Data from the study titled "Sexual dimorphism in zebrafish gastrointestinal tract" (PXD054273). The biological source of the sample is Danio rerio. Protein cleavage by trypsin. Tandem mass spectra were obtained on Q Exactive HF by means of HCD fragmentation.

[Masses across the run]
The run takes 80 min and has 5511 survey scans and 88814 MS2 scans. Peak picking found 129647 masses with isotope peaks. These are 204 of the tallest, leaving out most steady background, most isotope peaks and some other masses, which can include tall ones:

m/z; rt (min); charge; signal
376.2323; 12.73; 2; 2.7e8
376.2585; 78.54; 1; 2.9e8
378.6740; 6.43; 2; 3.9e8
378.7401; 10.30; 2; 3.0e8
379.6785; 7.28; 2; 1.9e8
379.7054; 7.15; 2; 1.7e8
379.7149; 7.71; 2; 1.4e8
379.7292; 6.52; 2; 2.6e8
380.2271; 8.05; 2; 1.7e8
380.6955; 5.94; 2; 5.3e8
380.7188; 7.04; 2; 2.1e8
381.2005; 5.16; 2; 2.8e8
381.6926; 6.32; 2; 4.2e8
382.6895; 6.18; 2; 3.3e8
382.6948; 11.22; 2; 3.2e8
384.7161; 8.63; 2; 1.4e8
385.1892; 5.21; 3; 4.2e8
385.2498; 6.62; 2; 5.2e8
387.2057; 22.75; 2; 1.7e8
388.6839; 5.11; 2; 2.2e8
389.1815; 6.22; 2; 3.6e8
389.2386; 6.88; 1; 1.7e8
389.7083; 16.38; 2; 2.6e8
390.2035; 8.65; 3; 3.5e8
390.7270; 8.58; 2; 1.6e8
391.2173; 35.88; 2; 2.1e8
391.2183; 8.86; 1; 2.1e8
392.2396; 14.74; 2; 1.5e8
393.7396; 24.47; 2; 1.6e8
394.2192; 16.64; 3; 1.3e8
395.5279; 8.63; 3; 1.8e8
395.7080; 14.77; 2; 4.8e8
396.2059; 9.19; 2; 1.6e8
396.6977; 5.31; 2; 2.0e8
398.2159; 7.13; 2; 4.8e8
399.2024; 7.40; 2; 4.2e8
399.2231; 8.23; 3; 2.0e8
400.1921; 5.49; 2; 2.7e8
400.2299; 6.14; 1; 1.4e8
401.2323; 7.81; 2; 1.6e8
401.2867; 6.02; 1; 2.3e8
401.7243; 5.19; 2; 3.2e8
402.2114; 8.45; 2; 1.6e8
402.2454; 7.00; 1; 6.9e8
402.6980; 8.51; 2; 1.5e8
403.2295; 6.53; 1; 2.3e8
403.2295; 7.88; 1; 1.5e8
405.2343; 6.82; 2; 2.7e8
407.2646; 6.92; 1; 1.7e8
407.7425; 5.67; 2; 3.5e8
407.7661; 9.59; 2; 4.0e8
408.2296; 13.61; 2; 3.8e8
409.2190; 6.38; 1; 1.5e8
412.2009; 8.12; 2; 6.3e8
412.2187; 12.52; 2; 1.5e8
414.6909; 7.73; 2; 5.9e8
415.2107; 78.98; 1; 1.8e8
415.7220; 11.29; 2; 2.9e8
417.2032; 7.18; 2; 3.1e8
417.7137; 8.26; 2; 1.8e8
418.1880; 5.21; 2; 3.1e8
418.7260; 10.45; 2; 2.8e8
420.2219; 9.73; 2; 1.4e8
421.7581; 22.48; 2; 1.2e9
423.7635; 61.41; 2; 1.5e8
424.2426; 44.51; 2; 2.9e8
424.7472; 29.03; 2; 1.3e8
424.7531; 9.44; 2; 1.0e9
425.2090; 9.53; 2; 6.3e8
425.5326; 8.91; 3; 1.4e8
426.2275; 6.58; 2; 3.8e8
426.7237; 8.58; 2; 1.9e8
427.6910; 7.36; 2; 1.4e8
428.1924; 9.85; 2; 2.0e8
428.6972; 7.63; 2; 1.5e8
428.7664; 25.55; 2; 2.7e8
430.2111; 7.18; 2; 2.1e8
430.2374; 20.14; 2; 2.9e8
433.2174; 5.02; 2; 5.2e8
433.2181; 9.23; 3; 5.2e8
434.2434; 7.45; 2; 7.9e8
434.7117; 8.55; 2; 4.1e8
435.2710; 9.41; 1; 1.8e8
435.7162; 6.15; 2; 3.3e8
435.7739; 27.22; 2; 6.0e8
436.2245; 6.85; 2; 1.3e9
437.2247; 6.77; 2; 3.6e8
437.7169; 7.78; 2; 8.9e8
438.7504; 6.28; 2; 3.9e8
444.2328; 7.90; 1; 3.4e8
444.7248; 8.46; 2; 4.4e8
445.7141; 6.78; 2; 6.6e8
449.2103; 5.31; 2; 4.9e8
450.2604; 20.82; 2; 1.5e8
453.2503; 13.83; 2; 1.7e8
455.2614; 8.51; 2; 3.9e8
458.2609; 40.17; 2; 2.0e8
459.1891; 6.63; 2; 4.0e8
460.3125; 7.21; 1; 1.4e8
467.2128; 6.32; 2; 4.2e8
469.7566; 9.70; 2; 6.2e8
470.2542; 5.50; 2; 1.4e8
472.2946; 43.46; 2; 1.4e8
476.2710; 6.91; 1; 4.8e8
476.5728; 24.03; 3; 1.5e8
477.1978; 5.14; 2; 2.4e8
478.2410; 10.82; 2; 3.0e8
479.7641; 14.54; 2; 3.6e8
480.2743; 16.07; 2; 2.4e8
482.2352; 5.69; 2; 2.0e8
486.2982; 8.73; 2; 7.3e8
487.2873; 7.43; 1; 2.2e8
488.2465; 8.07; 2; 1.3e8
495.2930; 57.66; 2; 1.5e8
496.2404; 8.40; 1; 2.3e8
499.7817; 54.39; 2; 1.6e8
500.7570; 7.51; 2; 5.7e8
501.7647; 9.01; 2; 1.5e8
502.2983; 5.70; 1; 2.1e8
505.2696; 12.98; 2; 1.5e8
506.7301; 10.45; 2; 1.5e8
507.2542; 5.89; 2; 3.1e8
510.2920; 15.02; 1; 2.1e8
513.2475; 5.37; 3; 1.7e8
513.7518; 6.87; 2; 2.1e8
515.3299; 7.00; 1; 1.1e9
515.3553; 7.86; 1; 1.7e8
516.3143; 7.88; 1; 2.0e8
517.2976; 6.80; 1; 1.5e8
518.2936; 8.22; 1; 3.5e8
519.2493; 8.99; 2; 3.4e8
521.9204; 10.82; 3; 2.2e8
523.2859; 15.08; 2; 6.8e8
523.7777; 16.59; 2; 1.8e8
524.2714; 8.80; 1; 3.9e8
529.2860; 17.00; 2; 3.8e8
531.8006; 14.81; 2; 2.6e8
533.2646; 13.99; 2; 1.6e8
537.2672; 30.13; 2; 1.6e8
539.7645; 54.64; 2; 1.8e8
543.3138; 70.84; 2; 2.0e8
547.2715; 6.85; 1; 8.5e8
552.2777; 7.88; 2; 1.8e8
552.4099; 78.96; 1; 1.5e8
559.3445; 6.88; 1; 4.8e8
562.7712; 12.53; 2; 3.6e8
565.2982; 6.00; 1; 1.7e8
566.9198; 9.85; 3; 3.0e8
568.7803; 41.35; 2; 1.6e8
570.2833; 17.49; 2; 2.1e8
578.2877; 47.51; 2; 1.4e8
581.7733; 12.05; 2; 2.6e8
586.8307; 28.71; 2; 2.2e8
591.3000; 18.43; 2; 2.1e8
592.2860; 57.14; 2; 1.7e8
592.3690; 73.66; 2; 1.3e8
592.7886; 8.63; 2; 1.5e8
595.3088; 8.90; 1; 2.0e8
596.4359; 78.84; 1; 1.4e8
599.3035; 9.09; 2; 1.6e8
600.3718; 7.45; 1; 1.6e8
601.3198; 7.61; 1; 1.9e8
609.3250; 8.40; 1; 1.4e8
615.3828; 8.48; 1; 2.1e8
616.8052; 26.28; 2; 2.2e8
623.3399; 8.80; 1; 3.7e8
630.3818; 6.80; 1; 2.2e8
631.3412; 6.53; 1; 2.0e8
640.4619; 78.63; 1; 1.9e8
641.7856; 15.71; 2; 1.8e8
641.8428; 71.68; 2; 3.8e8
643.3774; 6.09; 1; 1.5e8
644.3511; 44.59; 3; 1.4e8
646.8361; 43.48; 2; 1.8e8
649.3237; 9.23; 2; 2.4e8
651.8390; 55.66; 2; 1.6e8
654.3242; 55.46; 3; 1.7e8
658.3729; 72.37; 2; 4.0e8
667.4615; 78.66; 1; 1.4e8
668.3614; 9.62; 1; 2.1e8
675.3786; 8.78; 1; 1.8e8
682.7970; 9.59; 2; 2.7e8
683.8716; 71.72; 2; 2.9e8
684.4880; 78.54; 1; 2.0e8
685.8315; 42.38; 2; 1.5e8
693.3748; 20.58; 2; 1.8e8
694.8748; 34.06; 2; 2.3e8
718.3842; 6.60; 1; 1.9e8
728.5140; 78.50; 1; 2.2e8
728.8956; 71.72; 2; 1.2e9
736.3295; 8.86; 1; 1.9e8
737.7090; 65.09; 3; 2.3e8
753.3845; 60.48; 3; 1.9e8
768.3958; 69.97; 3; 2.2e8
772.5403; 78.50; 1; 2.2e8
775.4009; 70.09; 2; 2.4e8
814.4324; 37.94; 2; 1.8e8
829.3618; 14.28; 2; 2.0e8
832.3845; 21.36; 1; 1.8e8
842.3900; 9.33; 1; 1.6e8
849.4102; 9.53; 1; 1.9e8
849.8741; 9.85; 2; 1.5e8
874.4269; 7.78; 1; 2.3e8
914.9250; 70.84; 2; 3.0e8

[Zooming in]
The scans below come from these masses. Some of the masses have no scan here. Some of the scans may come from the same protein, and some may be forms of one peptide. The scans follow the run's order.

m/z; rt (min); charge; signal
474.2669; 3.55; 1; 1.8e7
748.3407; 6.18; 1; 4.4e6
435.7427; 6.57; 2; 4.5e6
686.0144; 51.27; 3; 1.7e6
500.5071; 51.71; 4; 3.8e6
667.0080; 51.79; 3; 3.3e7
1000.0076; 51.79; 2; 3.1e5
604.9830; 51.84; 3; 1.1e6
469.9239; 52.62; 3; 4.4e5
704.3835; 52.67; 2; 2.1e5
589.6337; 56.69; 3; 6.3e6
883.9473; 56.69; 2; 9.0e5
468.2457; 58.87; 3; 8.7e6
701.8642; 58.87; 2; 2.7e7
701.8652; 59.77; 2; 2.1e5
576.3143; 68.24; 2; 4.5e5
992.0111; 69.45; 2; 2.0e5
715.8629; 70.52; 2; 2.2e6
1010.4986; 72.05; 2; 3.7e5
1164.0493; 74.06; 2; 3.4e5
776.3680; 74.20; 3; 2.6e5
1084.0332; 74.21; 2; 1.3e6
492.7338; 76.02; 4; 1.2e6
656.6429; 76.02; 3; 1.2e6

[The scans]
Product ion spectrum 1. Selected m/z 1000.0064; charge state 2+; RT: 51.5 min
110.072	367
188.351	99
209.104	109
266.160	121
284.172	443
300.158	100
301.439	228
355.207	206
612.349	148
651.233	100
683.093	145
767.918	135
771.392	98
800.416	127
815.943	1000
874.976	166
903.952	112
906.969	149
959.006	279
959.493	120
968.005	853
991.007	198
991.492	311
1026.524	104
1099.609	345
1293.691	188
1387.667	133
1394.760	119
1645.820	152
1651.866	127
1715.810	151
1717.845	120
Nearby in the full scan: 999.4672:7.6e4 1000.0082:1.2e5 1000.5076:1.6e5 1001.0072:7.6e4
Peptide matches: {"ADLTGM(ox)TGHGGLFLSAVAHK": "highly likely"}
Protein: Leukocyte elastase inhibitor isoform X1 (serpinb1, A0AC58I2K6)
Peak labels: 284.172 y2, 355.207 y3, 612.349 y6, 1099.609 y11, 1293.691 y13, 1394.760 y14, 771.392 y15^2, 906.969 y18^2, 300.158 b3, 1387.667 b14, 1715.810 b18, 266.160 y2-H2O, 874.976 y18-CH4SO^2, 968.005 precursor-CH4SO^2, 991.007 precursor-H2O^2, 991.492 precursor-NH3^2, 209.104 AH internal, 110.072 imm. H

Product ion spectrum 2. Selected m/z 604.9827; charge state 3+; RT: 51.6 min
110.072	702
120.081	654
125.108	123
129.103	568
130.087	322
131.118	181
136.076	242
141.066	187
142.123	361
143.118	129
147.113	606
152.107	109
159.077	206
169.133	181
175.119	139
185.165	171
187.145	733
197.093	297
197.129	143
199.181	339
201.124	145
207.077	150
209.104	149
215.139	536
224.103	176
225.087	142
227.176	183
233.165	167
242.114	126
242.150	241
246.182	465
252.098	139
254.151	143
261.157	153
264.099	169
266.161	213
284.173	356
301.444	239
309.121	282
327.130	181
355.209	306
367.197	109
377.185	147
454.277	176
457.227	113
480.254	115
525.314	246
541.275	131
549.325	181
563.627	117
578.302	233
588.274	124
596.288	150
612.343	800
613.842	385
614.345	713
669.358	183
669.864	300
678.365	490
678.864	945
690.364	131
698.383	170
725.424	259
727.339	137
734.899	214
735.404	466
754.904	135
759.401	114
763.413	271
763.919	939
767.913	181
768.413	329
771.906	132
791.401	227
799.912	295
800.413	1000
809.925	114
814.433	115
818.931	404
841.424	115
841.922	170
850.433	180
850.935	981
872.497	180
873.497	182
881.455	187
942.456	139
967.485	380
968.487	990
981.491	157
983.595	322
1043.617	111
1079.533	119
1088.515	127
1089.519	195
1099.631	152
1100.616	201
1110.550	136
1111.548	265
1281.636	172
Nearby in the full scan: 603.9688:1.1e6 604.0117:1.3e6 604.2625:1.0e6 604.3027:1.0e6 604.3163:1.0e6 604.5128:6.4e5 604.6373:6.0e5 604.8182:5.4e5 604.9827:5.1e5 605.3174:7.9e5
Relative to scan 1, the neutral mass is about 186.07 Da lighter. Shared peaks include scan 1's y2, y3, y6 and y11.
Peptide matches: {"LTGM(ox)TGHGGLFLSAVAHK": "highly likely"}
Protein: Leukocyte elastase inhibitor isoform X1 (serpinb1, A0AC58I2K6)
Peak labels: 147.113 y1, 284.173 y2, 355.209 y3, 454.277 y4, 525.314 y5, 612.343 y6, 725.424 y7, 872.497 y8, 1099.631 y11, 799.912 y16^2, 850.433 y17^2, 215.139 b2, 1088.515 b11, 129.103 y1-H2O, 130.087 y1-NH3, 266.161 y2-H2O, 767.913 y16-CH4SO^2, 791.401 y16-NH3^2, 841.424 y17-H2O^2, 841.922 y17-NH3^2, 197.129 b2-H2O, 254.151 b3-H2O, 187.145 a2, 242.150 AVA internal, 110.072 imm. H, 120.081 imm. F, 768.413 y16-CH4SO^2 iso1, 873.497 y8 iso1

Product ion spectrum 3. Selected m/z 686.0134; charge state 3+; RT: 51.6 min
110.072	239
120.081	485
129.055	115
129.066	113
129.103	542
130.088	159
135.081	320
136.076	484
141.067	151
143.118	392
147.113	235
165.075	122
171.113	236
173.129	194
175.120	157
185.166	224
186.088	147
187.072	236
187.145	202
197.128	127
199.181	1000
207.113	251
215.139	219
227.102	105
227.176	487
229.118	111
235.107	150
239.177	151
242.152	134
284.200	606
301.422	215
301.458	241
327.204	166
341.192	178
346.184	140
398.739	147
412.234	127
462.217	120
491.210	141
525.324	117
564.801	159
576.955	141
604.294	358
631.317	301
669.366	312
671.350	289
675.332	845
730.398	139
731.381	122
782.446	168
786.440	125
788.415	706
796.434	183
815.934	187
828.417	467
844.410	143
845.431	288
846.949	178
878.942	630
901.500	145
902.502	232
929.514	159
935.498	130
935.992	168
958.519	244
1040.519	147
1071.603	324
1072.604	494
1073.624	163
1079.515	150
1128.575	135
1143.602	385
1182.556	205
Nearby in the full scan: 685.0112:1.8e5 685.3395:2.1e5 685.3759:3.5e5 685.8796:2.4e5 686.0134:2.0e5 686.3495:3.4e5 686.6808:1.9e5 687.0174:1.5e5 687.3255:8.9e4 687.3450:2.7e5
Peptide matches: {"ADLTGM(ox)TGHGGLFLSAVAH(cam)K": "about even"}
Protein: Leukocyte elastase inhibitor isoform X1 (serpinb1, A0AC58I2K6), if the peptide is right
Peak labels: 147.113 y1, 341.192 y2, 412.234 y3, 669.366 y6, 782.446 y7, 929.514 y8, 828.417 y16^2, 878.942 y17^2, 935.498 y18^2, 187.072 b2, 129.103 y1-H2O, 130.088 y1-NH3, 110.072 imm. H, 120.081 imm. F, 935.992 y18^2 iso1

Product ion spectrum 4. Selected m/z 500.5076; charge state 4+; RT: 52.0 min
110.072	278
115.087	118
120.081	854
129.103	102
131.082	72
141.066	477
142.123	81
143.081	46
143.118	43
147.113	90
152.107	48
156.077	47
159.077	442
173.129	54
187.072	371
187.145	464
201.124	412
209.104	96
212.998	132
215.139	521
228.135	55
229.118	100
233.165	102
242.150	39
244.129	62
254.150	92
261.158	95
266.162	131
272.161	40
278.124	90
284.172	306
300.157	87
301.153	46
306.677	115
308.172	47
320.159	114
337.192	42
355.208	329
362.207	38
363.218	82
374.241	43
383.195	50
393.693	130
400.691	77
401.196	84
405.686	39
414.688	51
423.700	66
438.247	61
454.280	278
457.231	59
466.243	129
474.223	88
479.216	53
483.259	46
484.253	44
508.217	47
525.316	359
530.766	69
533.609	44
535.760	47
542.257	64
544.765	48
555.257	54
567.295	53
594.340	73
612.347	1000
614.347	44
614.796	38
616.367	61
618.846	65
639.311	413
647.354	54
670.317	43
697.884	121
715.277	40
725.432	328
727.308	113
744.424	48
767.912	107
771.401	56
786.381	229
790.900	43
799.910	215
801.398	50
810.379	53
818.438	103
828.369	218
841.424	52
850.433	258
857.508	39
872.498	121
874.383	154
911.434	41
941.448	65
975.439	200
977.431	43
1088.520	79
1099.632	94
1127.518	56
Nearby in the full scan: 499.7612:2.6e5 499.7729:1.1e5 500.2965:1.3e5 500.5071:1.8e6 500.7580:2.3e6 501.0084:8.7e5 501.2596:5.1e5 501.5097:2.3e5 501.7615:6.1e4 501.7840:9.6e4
Same neutral mass as scan 1, in a different charge state and at about the same time. Recurring here: scan 1's b3, y2, y3, y6, y11 and y15^2.
Peptide matches: {"ADLTGM(ox)TGHGGLFLSAVAHK": "almost certain"}
Protein: Leukocyte elastase inhibitor isoform X1 (serpinb1, A0AC58I2K6)
Peak labels: 147.113 y1, 284.172 y2, 355.208 y3, 454.280 y4, 525.316 y5, 612.347 y6, 306.677 y6^2, 725.432 y7, 363.218 y7^2, 872.498 y8, 1099.632 y11, 618.846 y12^2, 647.354 y13^2, 697.884 y14^2, 771.401 y15^2, 799.910 y16^2, 533.609 y16^3, 850.433 y17^2, 567.295 y17^3, 187.072 b2, 300.157 b3, 479.216 b10^2, 1127.518 b12, 129.103 y1-H2O, 266.162 y2-H2O, 594.340 y6-H2O, 767.912 y16-CH4SO^2, 790.900 y16-H2O^2, 818.438 y17-CH4SO^2, 841.424 y17-H2O^2, 383.195 b4-H2O, 555.257 b12-H2O^2, 159.077 a2, 272.161 a3, 173.129 LS-CO internal, 187.145 LT-CO internal, 201.124 LS internal, 209.104 AH internal, 215.139 LT internal, 228.135 GGL internal, 229.118 DL internal, 233.165 LF-CO internal, 242.150 AVA internal, 261.158 LF internal, 308.172 VAH internal, 110.072 imm. H, 120.081 imm. F

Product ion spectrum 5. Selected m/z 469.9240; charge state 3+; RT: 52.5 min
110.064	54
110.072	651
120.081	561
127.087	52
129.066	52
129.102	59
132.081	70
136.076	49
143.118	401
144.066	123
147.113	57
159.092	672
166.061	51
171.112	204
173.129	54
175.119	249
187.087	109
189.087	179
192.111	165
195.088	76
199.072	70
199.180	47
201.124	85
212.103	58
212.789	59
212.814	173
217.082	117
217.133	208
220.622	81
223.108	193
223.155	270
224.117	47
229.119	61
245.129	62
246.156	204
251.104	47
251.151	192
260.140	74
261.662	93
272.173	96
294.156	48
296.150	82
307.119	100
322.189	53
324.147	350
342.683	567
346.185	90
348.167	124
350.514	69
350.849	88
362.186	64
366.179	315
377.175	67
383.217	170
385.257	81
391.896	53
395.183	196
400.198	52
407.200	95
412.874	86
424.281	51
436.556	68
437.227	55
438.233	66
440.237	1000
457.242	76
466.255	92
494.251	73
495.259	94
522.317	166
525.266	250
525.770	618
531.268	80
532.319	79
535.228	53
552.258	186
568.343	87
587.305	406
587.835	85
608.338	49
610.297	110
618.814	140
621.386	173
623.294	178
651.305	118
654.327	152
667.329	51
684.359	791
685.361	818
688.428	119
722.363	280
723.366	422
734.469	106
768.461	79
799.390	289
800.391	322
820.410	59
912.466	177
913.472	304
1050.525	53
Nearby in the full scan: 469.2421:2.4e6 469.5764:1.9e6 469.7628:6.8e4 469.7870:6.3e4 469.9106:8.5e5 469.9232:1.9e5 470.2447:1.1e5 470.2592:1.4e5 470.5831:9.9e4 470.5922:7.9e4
Peptide matches: {"DTQTDIIVHLPR": "highly likely"}
Protein: Leukocyte elastase inhibitor isoform X1 (serpinb1, A0AC58I2K6)
Peak labels: 175.119 y1, 272.173 y2, 385.257 y3, 522.317 y4, 261.662 y4^2, 621.386 y5, 734.469 y6, 424.281 y7^2, 532.319 y9^2, 217.082 b2, 587.835 y10-NH3^2, 199.072 b2-H2O, 189.087 a2, 110.072 imm. H

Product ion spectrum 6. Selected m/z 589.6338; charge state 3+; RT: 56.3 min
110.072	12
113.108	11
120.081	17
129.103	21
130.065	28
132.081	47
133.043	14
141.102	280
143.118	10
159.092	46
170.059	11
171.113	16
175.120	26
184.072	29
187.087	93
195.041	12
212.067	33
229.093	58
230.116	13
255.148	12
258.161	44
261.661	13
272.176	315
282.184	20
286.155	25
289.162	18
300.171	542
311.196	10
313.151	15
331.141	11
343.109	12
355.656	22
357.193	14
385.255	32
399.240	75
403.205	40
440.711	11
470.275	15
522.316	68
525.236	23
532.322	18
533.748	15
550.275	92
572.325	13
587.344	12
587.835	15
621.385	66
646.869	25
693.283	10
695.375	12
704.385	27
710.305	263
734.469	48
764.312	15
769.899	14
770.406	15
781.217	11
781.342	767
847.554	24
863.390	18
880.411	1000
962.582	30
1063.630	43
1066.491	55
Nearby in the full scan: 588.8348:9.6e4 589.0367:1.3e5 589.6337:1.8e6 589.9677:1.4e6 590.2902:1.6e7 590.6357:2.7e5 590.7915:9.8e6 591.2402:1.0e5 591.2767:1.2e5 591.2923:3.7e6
Relative to scan 5, this peptide measures about 359.13 Da heavier. Recurring here: scan 5's y1, y2, y3, y4, y4^2, y5, y6 and y9^2.
Peptide matches: {"NNMDTQTDIIVHLPR": "almost certain"}
Protein: Leukocyte elastase inhibitor isoform X1 (serpinb1, A0AC58I2K6)
Peak labels: 175.120 y1, 272.176 y2, 385.255 y3, 522.316 y4, 261.661 y4^2, 621.385 y5, 311.196 y5^2, 734.469 y6, 847.554 y7, 962.582 y8, 1063.630 y9, 532.322 y9^2, 646.869 y11^2, 704.385 y12^2, 769.899 y13^2, 229.093 b2, 255.148 y2-NH3, 587.344 y10-H2O^2, 587.835 y10-NH3^2, 695.375 y12-H2O^2, 212.067 b2-NH3, 343.109 b3-NH3, 110.072 imm. H, 770.406 y13^2 iso1
Probable co-eluting peptide: LWVAC(cam)FNGGR (2+, m/z 590.29): 289.162 y3, 300.171 b2, 399.240 b3, 403.205 y4, 470.275 b4, 550.275 y5, 710.305 y6, 781.342 y7, 880.411 y8, 1066.491 y9

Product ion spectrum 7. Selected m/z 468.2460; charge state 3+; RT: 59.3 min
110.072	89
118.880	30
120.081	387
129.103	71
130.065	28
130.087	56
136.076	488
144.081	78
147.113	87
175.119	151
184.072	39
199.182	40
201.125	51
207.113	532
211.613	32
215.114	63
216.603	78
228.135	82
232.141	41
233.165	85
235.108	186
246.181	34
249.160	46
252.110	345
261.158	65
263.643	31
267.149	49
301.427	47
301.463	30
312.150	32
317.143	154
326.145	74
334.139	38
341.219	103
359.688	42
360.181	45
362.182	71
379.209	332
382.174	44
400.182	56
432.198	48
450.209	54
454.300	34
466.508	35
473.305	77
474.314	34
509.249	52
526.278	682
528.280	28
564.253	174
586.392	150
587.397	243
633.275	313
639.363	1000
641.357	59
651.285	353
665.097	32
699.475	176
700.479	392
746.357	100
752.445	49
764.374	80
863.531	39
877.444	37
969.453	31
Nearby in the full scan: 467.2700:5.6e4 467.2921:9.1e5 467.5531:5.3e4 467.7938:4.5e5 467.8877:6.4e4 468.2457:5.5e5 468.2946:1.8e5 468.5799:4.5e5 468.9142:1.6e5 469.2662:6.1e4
Peptide matches: {"HNPTNSILFFGR": "almost certain"}
Protein: Leukocyte elastase inhibitor isoform X1 (serpinb1, A0AC58I2K6)
Peak labels: 175.119 y1, 232.141 y2, 379.209 y3, 526.278 y4, 263.643 y4^2, 639.363 y5, 752.445 y6, 252.110 b2, 450.209 b4, 564.253 b5, 651.285 b6, 326.145 b6^2, 764.374 b7, 215.114 y2-NH3, 362.182 y3-NH3, 509.249 y4-NH3, 432.198 b4-H2O, 216.603 b4-H2O^2, 633.275 b6-H2O, 317.143 b6-H2O^2, 746.357 b7-H2O, 201.125 SI internal, 233.165 LF-CO internal, 261.158 LF internal, 400.182 PTNS internal, 110.072 imm. H, 120.081 imm. F

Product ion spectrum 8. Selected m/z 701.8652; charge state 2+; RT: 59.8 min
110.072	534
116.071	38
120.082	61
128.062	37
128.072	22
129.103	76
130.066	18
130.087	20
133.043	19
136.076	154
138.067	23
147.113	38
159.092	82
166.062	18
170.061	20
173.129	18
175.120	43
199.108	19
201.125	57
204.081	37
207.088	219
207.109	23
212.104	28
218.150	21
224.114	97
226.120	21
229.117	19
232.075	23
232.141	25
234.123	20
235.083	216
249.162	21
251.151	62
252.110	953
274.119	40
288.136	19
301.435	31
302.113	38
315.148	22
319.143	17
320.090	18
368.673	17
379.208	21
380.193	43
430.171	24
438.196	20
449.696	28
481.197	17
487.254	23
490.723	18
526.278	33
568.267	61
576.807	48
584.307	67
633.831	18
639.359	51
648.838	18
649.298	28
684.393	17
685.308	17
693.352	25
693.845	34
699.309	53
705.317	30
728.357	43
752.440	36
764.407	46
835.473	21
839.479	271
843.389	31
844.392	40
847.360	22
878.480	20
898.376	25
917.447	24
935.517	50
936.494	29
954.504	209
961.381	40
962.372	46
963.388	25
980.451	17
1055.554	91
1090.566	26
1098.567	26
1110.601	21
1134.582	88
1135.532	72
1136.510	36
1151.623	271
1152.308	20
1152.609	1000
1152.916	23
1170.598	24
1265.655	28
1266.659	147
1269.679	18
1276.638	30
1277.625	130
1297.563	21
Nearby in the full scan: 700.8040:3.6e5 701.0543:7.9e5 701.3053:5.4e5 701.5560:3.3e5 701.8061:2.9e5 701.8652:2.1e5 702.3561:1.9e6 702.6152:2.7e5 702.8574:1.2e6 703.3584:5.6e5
The same neutral mass as scan 7, at another charge and at about the same time. Recurring here: that scan's b2, y1, y2, y3, y4, y5 and y6.
Peptide matches: {"HNPTNSILFFGR": "almost certain"}
Protein: Leukocyte elastase inhibitor isoform X1 (serpinb1, A0AC58I2K6)
Peak labels: 175.120 y1, 232.141 y2, 379.208 y3, 526.278 y4, 639.359 y5, 752.440 y6, 839.479 y7, 1151.623 y10, 1265.655 y11, 252.110 b2, 935.517 y8-H2O, 936.494 y8-NH3, 1134.582 y10-NH3, 235.083 b2-NH3, 224.114 a2, 693.352 precursor-NH3^2, 173.129 SI-CO internal, 199.108 PT internal, 201.125 SI internal, 212.104 NP internal, 110.072 imm. H, 120.082 imm. F

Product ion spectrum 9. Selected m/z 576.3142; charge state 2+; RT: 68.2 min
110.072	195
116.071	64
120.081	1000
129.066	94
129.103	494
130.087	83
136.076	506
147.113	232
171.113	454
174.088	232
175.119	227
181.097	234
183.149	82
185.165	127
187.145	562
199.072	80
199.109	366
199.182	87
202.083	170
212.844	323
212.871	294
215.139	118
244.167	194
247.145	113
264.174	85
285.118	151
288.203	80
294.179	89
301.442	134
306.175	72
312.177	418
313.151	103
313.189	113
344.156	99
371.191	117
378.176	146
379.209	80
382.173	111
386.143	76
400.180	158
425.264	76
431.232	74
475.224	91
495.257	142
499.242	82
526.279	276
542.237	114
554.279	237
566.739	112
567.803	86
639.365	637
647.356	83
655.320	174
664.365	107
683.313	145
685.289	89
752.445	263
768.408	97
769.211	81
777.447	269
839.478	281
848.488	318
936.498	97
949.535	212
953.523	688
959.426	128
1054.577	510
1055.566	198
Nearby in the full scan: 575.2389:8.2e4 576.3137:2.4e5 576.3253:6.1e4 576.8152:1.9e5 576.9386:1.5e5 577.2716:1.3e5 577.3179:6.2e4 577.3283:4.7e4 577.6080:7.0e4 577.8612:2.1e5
Against scan 8, the neutral mass is about 251.10 Da lighter. The peaks in common include scan 8's y1, y3, y4, y5, y6 and y7.
Peptide matches: {"PTNSILFFGR": "almost certain"}
Protein: Leukocyte elastase inhibitor isoform X1 (serpinb1, A0AC58I2K6)
Peak labels: 175.119 y1, 379.209 y3, 526.279 y4, 639.365 y5, 752.445 y6, 839.478 y7, 953.523 y8, 1054.577 y9, 199.109 b2, 313.151 b3, 400.180 b4, 936.498 y8-NH3, 181.097 b2-H2O, 382.173 b4-H2O, 495.257 b5-H2O, 171.113 a2, 567.803 precursor-NH3^2, 174.088 NS-CO internal, 202.083 NS internal, 120.081 imm. F

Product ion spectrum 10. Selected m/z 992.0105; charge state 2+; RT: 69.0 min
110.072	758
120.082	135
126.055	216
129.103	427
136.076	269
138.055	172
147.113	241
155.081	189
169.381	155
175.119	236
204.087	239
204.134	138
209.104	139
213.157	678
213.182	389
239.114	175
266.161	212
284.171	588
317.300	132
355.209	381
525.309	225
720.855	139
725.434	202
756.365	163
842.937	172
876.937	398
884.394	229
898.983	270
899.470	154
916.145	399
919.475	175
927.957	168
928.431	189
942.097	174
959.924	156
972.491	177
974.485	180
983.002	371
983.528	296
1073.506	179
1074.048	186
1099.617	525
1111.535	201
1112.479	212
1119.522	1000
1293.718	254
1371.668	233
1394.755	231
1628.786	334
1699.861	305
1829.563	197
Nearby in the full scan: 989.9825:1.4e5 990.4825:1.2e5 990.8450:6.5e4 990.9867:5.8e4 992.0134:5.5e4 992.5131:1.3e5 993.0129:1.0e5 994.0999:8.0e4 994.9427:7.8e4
Relative to scan 1, this peptide measures about 15.99 Da lighter. Shared peaks include that scan's y2, y3, y11, y13 and y14. Shifted by that mass, divided by the ion's charge: that scan's b14 to 1371.668, y18^2 to 898.983.
Peptide matches: {"ADLTGMTGHGGLFLSAVAHK": "almost certain"}
Protein: Leukocyte elastase inhibitor isoform X1 (serpinb1, A0AC58I2K6)
Peak labels: 147.113 y1, 284.171 y2, 355.209 y3, 525.309 y5, 725.434 y7, 1099.617 y11, 1293.718 y13, 1394.755 y14, 898.983 y18^2, 884.394 b9, 1111.535 b12, 1371.668 b14, 1628.786 b17, 1699.861 b18, 129.103 y1-H2O, 266.161 y2-H2O, 720.855 b15-H2O^2, 756.365 b16-H2O^2, 983.002 precursor-H2O^2, 209.104 AH internal, 110.072 imm. H, 120.082 imm. F

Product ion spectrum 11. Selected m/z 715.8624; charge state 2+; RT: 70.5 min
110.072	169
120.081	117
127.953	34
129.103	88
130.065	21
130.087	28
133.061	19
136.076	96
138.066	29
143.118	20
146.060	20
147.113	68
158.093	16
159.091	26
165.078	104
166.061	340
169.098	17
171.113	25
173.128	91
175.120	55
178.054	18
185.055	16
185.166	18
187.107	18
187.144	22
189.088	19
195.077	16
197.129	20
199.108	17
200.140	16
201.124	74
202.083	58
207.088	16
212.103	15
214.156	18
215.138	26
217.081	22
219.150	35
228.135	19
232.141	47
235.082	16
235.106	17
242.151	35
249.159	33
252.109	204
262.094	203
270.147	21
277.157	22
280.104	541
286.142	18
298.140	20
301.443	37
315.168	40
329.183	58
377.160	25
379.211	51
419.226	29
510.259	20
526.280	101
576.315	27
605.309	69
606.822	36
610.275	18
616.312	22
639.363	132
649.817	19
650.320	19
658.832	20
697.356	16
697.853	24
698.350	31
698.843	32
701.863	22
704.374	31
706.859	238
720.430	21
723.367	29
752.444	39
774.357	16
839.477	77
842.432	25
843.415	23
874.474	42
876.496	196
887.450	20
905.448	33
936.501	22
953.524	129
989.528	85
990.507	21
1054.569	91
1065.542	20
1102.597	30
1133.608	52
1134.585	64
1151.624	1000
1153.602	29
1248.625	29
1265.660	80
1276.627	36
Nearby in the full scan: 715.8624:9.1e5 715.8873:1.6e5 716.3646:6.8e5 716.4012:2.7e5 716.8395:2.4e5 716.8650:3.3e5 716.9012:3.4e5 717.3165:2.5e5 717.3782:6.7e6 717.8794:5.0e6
Relative to scan 7, the neutral mass is about 27.99 Da heavier. Shared peaks include scan 7's y1, y2, y3, y4, y5 and y6. Moved by the same mass: scan 7's b2 to 280.104.
Peptide matches: {"(fo)-HNPTNSILFFGR": "highly likely"}
Protein: Leukocyte elastase inhibitor isoform X1 (serpinb1, A0AC58I2K6)
Peak labels: 175.120 y1, 232.141 y2, 379.211 y3, 526.280 y4, 639.363 y5, 752.444 y6, 839.477 y7, 953.524 y8, 1054.569 y9, 1151.624 y10, 576.315 y10^2, 1265.660 y11, 166.061 b1, 280.104 b2, 377.160 b3, 905.448 b8, 158.093 y1-NH3, 936.501 y8-NH3, 1133.608 y10-H2O, 1134.585 y10-NH3, 1248.625 y11-NH3, 262.094 b2-H2O, 774.357 b7-H2O, 887.450 b8-H2O, 138.066 a1, 252.109 a2, 706.859 precursor-H2O^2, 171.113 PT-CO internal, 173.128 SI-CO internal, 199.108 PT internal, 201.124 SI internal, 202.083 NS internal, 212.103 NP internal, 315.168 NSI internal, 110.072 imm. H, 120.081 imm. F

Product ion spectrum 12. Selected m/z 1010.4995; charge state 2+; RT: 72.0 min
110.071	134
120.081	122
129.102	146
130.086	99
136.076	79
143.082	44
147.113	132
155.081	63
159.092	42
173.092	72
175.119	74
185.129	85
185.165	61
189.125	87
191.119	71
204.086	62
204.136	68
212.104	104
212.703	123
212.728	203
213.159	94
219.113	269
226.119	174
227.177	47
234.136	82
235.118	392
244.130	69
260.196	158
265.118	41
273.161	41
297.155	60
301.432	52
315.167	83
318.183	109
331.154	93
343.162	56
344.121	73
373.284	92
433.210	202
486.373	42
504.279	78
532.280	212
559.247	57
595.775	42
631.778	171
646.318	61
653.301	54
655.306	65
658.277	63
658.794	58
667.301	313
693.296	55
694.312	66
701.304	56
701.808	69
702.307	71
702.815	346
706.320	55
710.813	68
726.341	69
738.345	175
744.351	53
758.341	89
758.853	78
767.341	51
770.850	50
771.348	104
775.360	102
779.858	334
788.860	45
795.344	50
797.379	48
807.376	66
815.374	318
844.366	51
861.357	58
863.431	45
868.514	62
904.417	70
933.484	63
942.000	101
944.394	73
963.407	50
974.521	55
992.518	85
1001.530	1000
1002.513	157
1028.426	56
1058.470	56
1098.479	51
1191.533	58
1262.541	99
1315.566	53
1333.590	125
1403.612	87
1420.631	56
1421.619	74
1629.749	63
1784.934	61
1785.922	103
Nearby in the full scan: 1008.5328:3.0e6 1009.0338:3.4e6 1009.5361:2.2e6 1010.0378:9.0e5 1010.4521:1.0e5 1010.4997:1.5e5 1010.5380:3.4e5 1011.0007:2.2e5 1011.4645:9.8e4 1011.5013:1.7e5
Peptide matches: {"AFVDVNEEGTEAAAATAAIVA": "almost certain"}
Protein: Leukocyte elastase inhibitor isoform X1 (serpinb1, A0AC58I2K6)
Peak labels: 189.125 y2, 219.113 b2, 318.183 b3, 433.210 b4, 532.280 b5, 646.318 b6, 775.360 b7, 904.417 b8, 1191.533 b11, 1262.541 b12, 1333.590 b13, 758.341 b7-NH3, 944.394 b9-NH3, 1315.566 b13-H2O, 1629.749 b17-H2O, 191.119 a2, 120.081 imm. F

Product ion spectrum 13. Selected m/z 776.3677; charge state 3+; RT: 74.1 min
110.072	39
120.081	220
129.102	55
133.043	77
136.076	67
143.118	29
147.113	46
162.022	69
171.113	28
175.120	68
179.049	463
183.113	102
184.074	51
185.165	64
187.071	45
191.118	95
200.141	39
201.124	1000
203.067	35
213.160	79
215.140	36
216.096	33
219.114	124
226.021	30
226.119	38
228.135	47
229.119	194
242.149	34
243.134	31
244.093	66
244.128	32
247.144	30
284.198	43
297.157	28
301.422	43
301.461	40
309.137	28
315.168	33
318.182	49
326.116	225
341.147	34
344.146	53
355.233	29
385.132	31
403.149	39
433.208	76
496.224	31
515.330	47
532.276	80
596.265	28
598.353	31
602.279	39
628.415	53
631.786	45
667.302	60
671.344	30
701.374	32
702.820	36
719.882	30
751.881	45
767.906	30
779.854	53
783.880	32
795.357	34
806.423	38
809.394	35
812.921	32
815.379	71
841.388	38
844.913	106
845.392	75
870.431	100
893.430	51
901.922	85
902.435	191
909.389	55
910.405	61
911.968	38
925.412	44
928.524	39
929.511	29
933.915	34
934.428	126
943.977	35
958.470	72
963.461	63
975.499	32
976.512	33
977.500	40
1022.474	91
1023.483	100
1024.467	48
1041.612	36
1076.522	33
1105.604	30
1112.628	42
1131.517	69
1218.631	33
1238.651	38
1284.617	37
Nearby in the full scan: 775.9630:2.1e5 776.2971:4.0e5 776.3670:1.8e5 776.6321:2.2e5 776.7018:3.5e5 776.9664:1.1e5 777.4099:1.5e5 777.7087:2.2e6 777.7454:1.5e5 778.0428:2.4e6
Relative to scan 12, the neutral mass is about 307.10 Da heavier. Shared peaks include scan 12's b2, b3, b4 and b5. Shifted by that mass: that scan's y2 to 496.224 (y4 here).
Peptide matches: {"AFVDVNEEGTEAAAATAAIVAFC(cam)": "highly likely"}
Protein: Leukocyte elastase inhibitor isoform X1 (serpinb1, A0AC58I2K6)
Peak labels: 179.049 y1, 326.116 y2, 496.224 y4, 219.114 b2, 318.182 b3, 433.208 b4, 532.276 b5, 191.118 a2, 120.081 imm. F, 133.043 imm. C(cam)

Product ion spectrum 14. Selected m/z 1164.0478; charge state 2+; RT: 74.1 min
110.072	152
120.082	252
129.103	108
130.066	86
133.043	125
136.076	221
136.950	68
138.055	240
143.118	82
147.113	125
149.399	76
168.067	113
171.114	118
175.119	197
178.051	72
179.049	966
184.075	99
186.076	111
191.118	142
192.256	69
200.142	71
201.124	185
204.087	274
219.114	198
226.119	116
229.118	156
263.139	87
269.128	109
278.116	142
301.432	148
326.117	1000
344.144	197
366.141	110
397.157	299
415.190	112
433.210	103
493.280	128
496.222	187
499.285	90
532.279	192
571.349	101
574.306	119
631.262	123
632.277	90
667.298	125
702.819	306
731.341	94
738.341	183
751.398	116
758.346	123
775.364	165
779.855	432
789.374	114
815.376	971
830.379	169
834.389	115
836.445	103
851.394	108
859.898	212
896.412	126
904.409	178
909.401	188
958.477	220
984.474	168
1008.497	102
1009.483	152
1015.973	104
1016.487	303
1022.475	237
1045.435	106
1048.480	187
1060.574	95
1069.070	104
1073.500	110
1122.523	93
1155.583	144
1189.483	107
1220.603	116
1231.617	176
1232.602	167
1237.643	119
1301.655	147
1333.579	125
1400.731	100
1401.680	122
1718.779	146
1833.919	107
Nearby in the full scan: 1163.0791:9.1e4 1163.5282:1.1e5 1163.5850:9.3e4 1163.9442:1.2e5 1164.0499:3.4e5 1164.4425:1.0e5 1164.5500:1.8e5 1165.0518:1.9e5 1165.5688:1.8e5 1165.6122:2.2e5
The same neutral mass as scan 13, at another charge and at about the same time. The peaks in common include that scan's b2, b4, b5, y1, y2 and y4.
Peptide matches: {"AFVDVNEEGTEAAAATAAIVAFC(cam)": "almost certain"}
Protein: Leukocyte elastase inhibitor isoform X1 (serpinb1, A0AC58I2K6)
Peak labels: 179.049 y1, 326.117 y2, 397.157 y3, 496.222 y4, 219.114 b2, 433.210 b4, 532.279 b5, 775.364 b7, 904.409 b8, 1333.579 b13, 1718.779 b18, 758.346 b7-NH3, 1045.435 b10-NH3, 191.118 a2, 120.082 imm. F, 133.043 imm. C(cam)

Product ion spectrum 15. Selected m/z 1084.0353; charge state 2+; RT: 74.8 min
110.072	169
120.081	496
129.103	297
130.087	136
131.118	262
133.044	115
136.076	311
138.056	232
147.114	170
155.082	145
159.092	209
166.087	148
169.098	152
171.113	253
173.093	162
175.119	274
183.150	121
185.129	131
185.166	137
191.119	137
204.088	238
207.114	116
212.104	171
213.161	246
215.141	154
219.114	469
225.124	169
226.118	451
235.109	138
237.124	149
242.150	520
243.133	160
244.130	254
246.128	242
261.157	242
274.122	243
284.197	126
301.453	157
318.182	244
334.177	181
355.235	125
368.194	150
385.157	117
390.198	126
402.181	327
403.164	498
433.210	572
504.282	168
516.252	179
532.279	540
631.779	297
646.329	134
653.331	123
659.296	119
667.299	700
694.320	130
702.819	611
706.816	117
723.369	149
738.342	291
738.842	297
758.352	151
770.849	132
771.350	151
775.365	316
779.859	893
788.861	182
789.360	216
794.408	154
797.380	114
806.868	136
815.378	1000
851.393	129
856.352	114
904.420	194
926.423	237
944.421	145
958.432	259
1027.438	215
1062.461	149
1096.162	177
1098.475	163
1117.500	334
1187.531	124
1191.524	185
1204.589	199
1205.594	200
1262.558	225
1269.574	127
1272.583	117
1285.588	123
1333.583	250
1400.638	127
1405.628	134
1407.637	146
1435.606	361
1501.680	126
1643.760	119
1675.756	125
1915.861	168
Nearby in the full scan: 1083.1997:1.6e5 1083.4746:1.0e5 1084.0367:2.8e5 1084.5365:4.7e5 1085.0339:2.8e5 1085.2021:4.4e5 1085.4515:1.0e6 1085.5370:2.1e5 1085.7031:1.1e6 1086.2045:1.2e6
Relative to scan 12, the neutral mass is about 147.07 Da heavier. Recurring here: scan 12's b2, b3, b4, b5, b7, b11 and b12.
Peptide matches: {"AFVDVNEEGTEAAAATAAIVAF": "almost certain"}
Protein: Leukocyte elastase inhibitor isoform X1 (serpinb1, A0AC58I2K6)
Peak labels: 166.087 y1, 237.124 y2, 219.114 b2, 318.182 b3, 433.210 b4, 532.279 b5, 775.365 b7, 1191.524 b11, 1262.558 b12, 191.119 a2, 504.282 a5, 120.081 imm. F

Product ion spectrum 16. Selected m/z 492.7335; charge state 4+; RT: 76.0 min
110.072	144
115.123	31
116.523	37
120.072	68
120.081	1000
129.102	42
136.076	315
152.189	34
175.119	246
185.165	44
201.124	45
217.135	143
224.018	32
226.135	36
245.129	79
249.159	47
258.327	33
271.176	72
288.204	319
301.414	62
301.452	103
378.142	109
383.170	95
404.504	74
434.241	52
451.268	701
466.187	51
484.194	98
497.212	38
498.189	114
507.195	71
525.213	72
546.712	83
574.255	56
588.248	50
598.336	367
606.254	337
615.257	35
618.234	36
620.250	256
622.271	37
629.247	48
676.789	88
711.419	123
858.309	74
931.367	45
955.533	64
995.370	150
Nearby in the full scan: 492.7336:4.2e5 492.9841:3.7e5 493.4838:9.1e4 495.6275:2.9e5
Peptide matches: {"EEHFM(ox)ADHPFLFYIR": "highly likely"}
Protein: Leukocyte elastase inhibitor isoform X1 (serpinb1, A0AC58I2K6)
Peak labels: 175.119 y1, 288.204 y2, 451.268 y3, 226.135 y3^2, 598.336 y4, 711.419 y5, 955.533 y7, 507.195 b8^2, 629.247 b10^2, 271.176 y2-NH3, 434.241 y3-NH3, 378.142 b3-H2O, 525.213 b4-H2O, 858.309 b7-H2O, 995.370 b8-H2O, 498.189 b8-H2O^2, 546.712 b9-H2O^2, 620.250 b10-H2O^2, 676.789 b11-H2O^2, 217.135 PF-CO internal, 245.129 PF internal, 497.212 DHPF internal, 110.072 imm. H, 120.081 imm. F, 136.076 imm. Y

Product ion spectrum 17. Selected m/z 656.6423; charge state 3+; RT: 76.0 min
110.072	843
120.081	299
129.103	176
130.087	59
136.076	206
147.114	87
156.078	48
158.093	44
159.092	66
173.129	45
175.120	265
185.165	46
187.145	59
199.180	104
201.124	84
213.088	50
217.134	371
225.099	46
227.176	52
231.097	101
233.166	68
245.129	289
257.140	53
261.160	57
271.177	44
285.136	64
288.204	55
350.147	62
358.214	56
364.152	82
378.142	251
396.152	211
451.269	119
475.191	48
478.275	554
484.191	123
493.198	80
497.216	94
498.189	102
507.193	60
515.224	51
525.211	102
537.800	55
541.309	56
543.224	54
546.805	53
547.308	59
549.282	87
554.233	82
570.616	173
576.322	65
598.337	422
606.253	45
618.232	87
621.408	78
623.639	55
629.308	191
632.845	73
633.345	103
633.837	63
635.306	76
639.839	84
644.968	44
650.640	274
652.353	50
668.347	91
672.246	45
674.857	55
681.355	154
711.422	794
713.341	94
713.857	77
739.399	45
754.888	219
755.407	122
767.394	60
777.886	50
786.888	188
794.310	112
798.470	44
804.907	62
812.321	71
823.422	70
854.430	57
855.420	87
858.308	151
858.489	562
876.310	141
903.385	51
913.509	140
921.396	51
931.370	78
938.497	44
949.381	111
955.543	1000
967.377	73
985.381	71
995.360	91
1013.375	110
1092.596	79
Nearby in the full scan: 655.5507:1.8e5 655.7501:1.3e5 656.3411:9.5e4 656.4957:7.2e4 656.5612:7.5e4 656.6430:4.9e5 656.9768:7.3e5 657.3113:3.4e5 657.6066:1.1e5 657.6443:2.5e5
The same neutral mass as scan 16, in a different charge state and at about the same time. Recurring here: that scan's b8^2, y1, y2, y3, y4, y5 and y7.
Peptide matches: {"EEHFM(ox)ADHPFLFYIR": "almost certain"}
Protein: Leukocyte elastase inhibitor isoform X1 (serpinb1, A0AC58I2K6)
Peak labels: 175.120 y1, 288.204 y2, 451.269 y3, 598.337 y4, 711.422 y5, 858.489 y6, 955.543 y7, 478.275 y7^2, 1092.596 y8, 546.805 y8^2, 639.839 y10^2, 786.888 y12^2, 855.420 y13^2, 570.616 y13^3, 396.152 b3, 543.224 b4, 1013.375 b8, 507.193 b8^2, 158.093 y1-NH3, 271.177 y2-NH3, 754.888 y12-CH4SO^2, 777.886 y12-H2O^2, 823.422 y13-CH4SO^2, 378.142 b3-H2O, 525.211 b4-H2O, 672.246 b5-H2O, 812.321 b7-CH4SO, 858.308 b7-H2O, 949.381 b8-CH4SO, 498.189 b8-H2O^2, 231.097 a2, 515.224 a4, 985.381 a8, 635.306 precursor-CH4SO^3, 650.640 precursor-H2O^3, 217.134 PF-CO internal, 233.166 FL-CO internal, 245.129 PF internal, 257.140 HF-CO internal, 261.160 FL internal, 285.136 HF internal, 350.147 DHP internal, 358.214 PFL internal, 497.216 DHPF internal, 668.347 PFLFY internal, 110.072 imm. H, 120.081 imm. F, 136.076 imm. Y, 547.308 y8^2 iso1

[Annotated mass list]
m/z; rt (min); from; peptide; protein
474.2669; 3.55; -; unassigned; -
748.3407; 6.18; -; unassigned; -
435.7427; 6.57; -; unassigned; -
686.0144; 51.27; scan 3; ADLTGM(ox)TGHGGLFLSAVAH(cam)K (only a guess); serpinb1, if the peptide is right
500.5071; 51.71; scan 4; ADLTGM(ox)TGHGGLFLSAVAHK; serpinb1
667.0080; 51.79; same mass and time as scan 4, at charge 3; ADLTGM(ox)TGHGGLFLSAVAHK; serpinb1
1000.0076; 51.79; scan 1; ADLTGM(ox)TGHGGLFLSAVAHK; serpinb1
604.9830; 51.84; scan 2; LTGM(ox)TGHGGLFLSAVAHK; serpinb1
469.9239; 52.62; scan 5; DTQTDIIVHLPR; serpinb1
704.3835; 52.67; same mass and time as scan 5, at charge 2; DTQTDIIVHLPR; serpinb1
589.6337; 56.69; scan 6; NNMDTQTDIIVHLPR; serpinb1
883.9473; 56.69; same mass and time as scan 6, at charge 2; NNMDTQTDIIVHLPR; serpinb1
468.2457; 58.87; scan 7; HNPTNSILFFGR; serpinb1
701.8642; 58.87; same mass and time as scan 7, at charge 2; HNPTNSILFFGR; serpinb1
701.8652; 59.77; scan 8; HNPTNSILFFGR; serpinb1
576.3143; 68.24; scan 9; PTNSILFFGR; serpinb1
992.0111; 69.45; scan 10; ADLTGMTGHGGLFLSAVAHK; serpinb1
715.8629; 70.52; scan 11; (fo)-HNPTNSILFFGR; serpinb1
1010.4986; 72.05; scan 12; AFVDVNEEGTEAAAATAAIVA; serpinb1
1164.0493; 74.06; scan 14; AFVDVNEEGTEAAAATAAIVAFC(cam); serpinb1
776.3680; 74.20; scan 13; AFVDVNEEGTEAAAATAAIVAFC(cam); serpinb1
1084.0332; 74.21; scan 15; AFVDVNEEGTEAAAATAAIVAF; serpinb1
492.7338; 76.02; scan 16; EEHFM(ox)ADHPFLFYIR; serpinb1
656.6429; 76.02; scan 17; EEHFM(ox)ADHPFLFYIR; serpinb1

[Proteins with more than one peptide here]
- Scans 1, 2, 4, 5, 6, 7, 8, 9, 10, 11, 12, 13, 14, 15, 16 and 17: 10 peptides of Leukocyte elastase inhibitor isoform X1 (serpinb1, A0AC58I2K6). These scans cover residues 262-276, 303-345 and 349-375 of its 380 residues. Scan 3 may belong here too.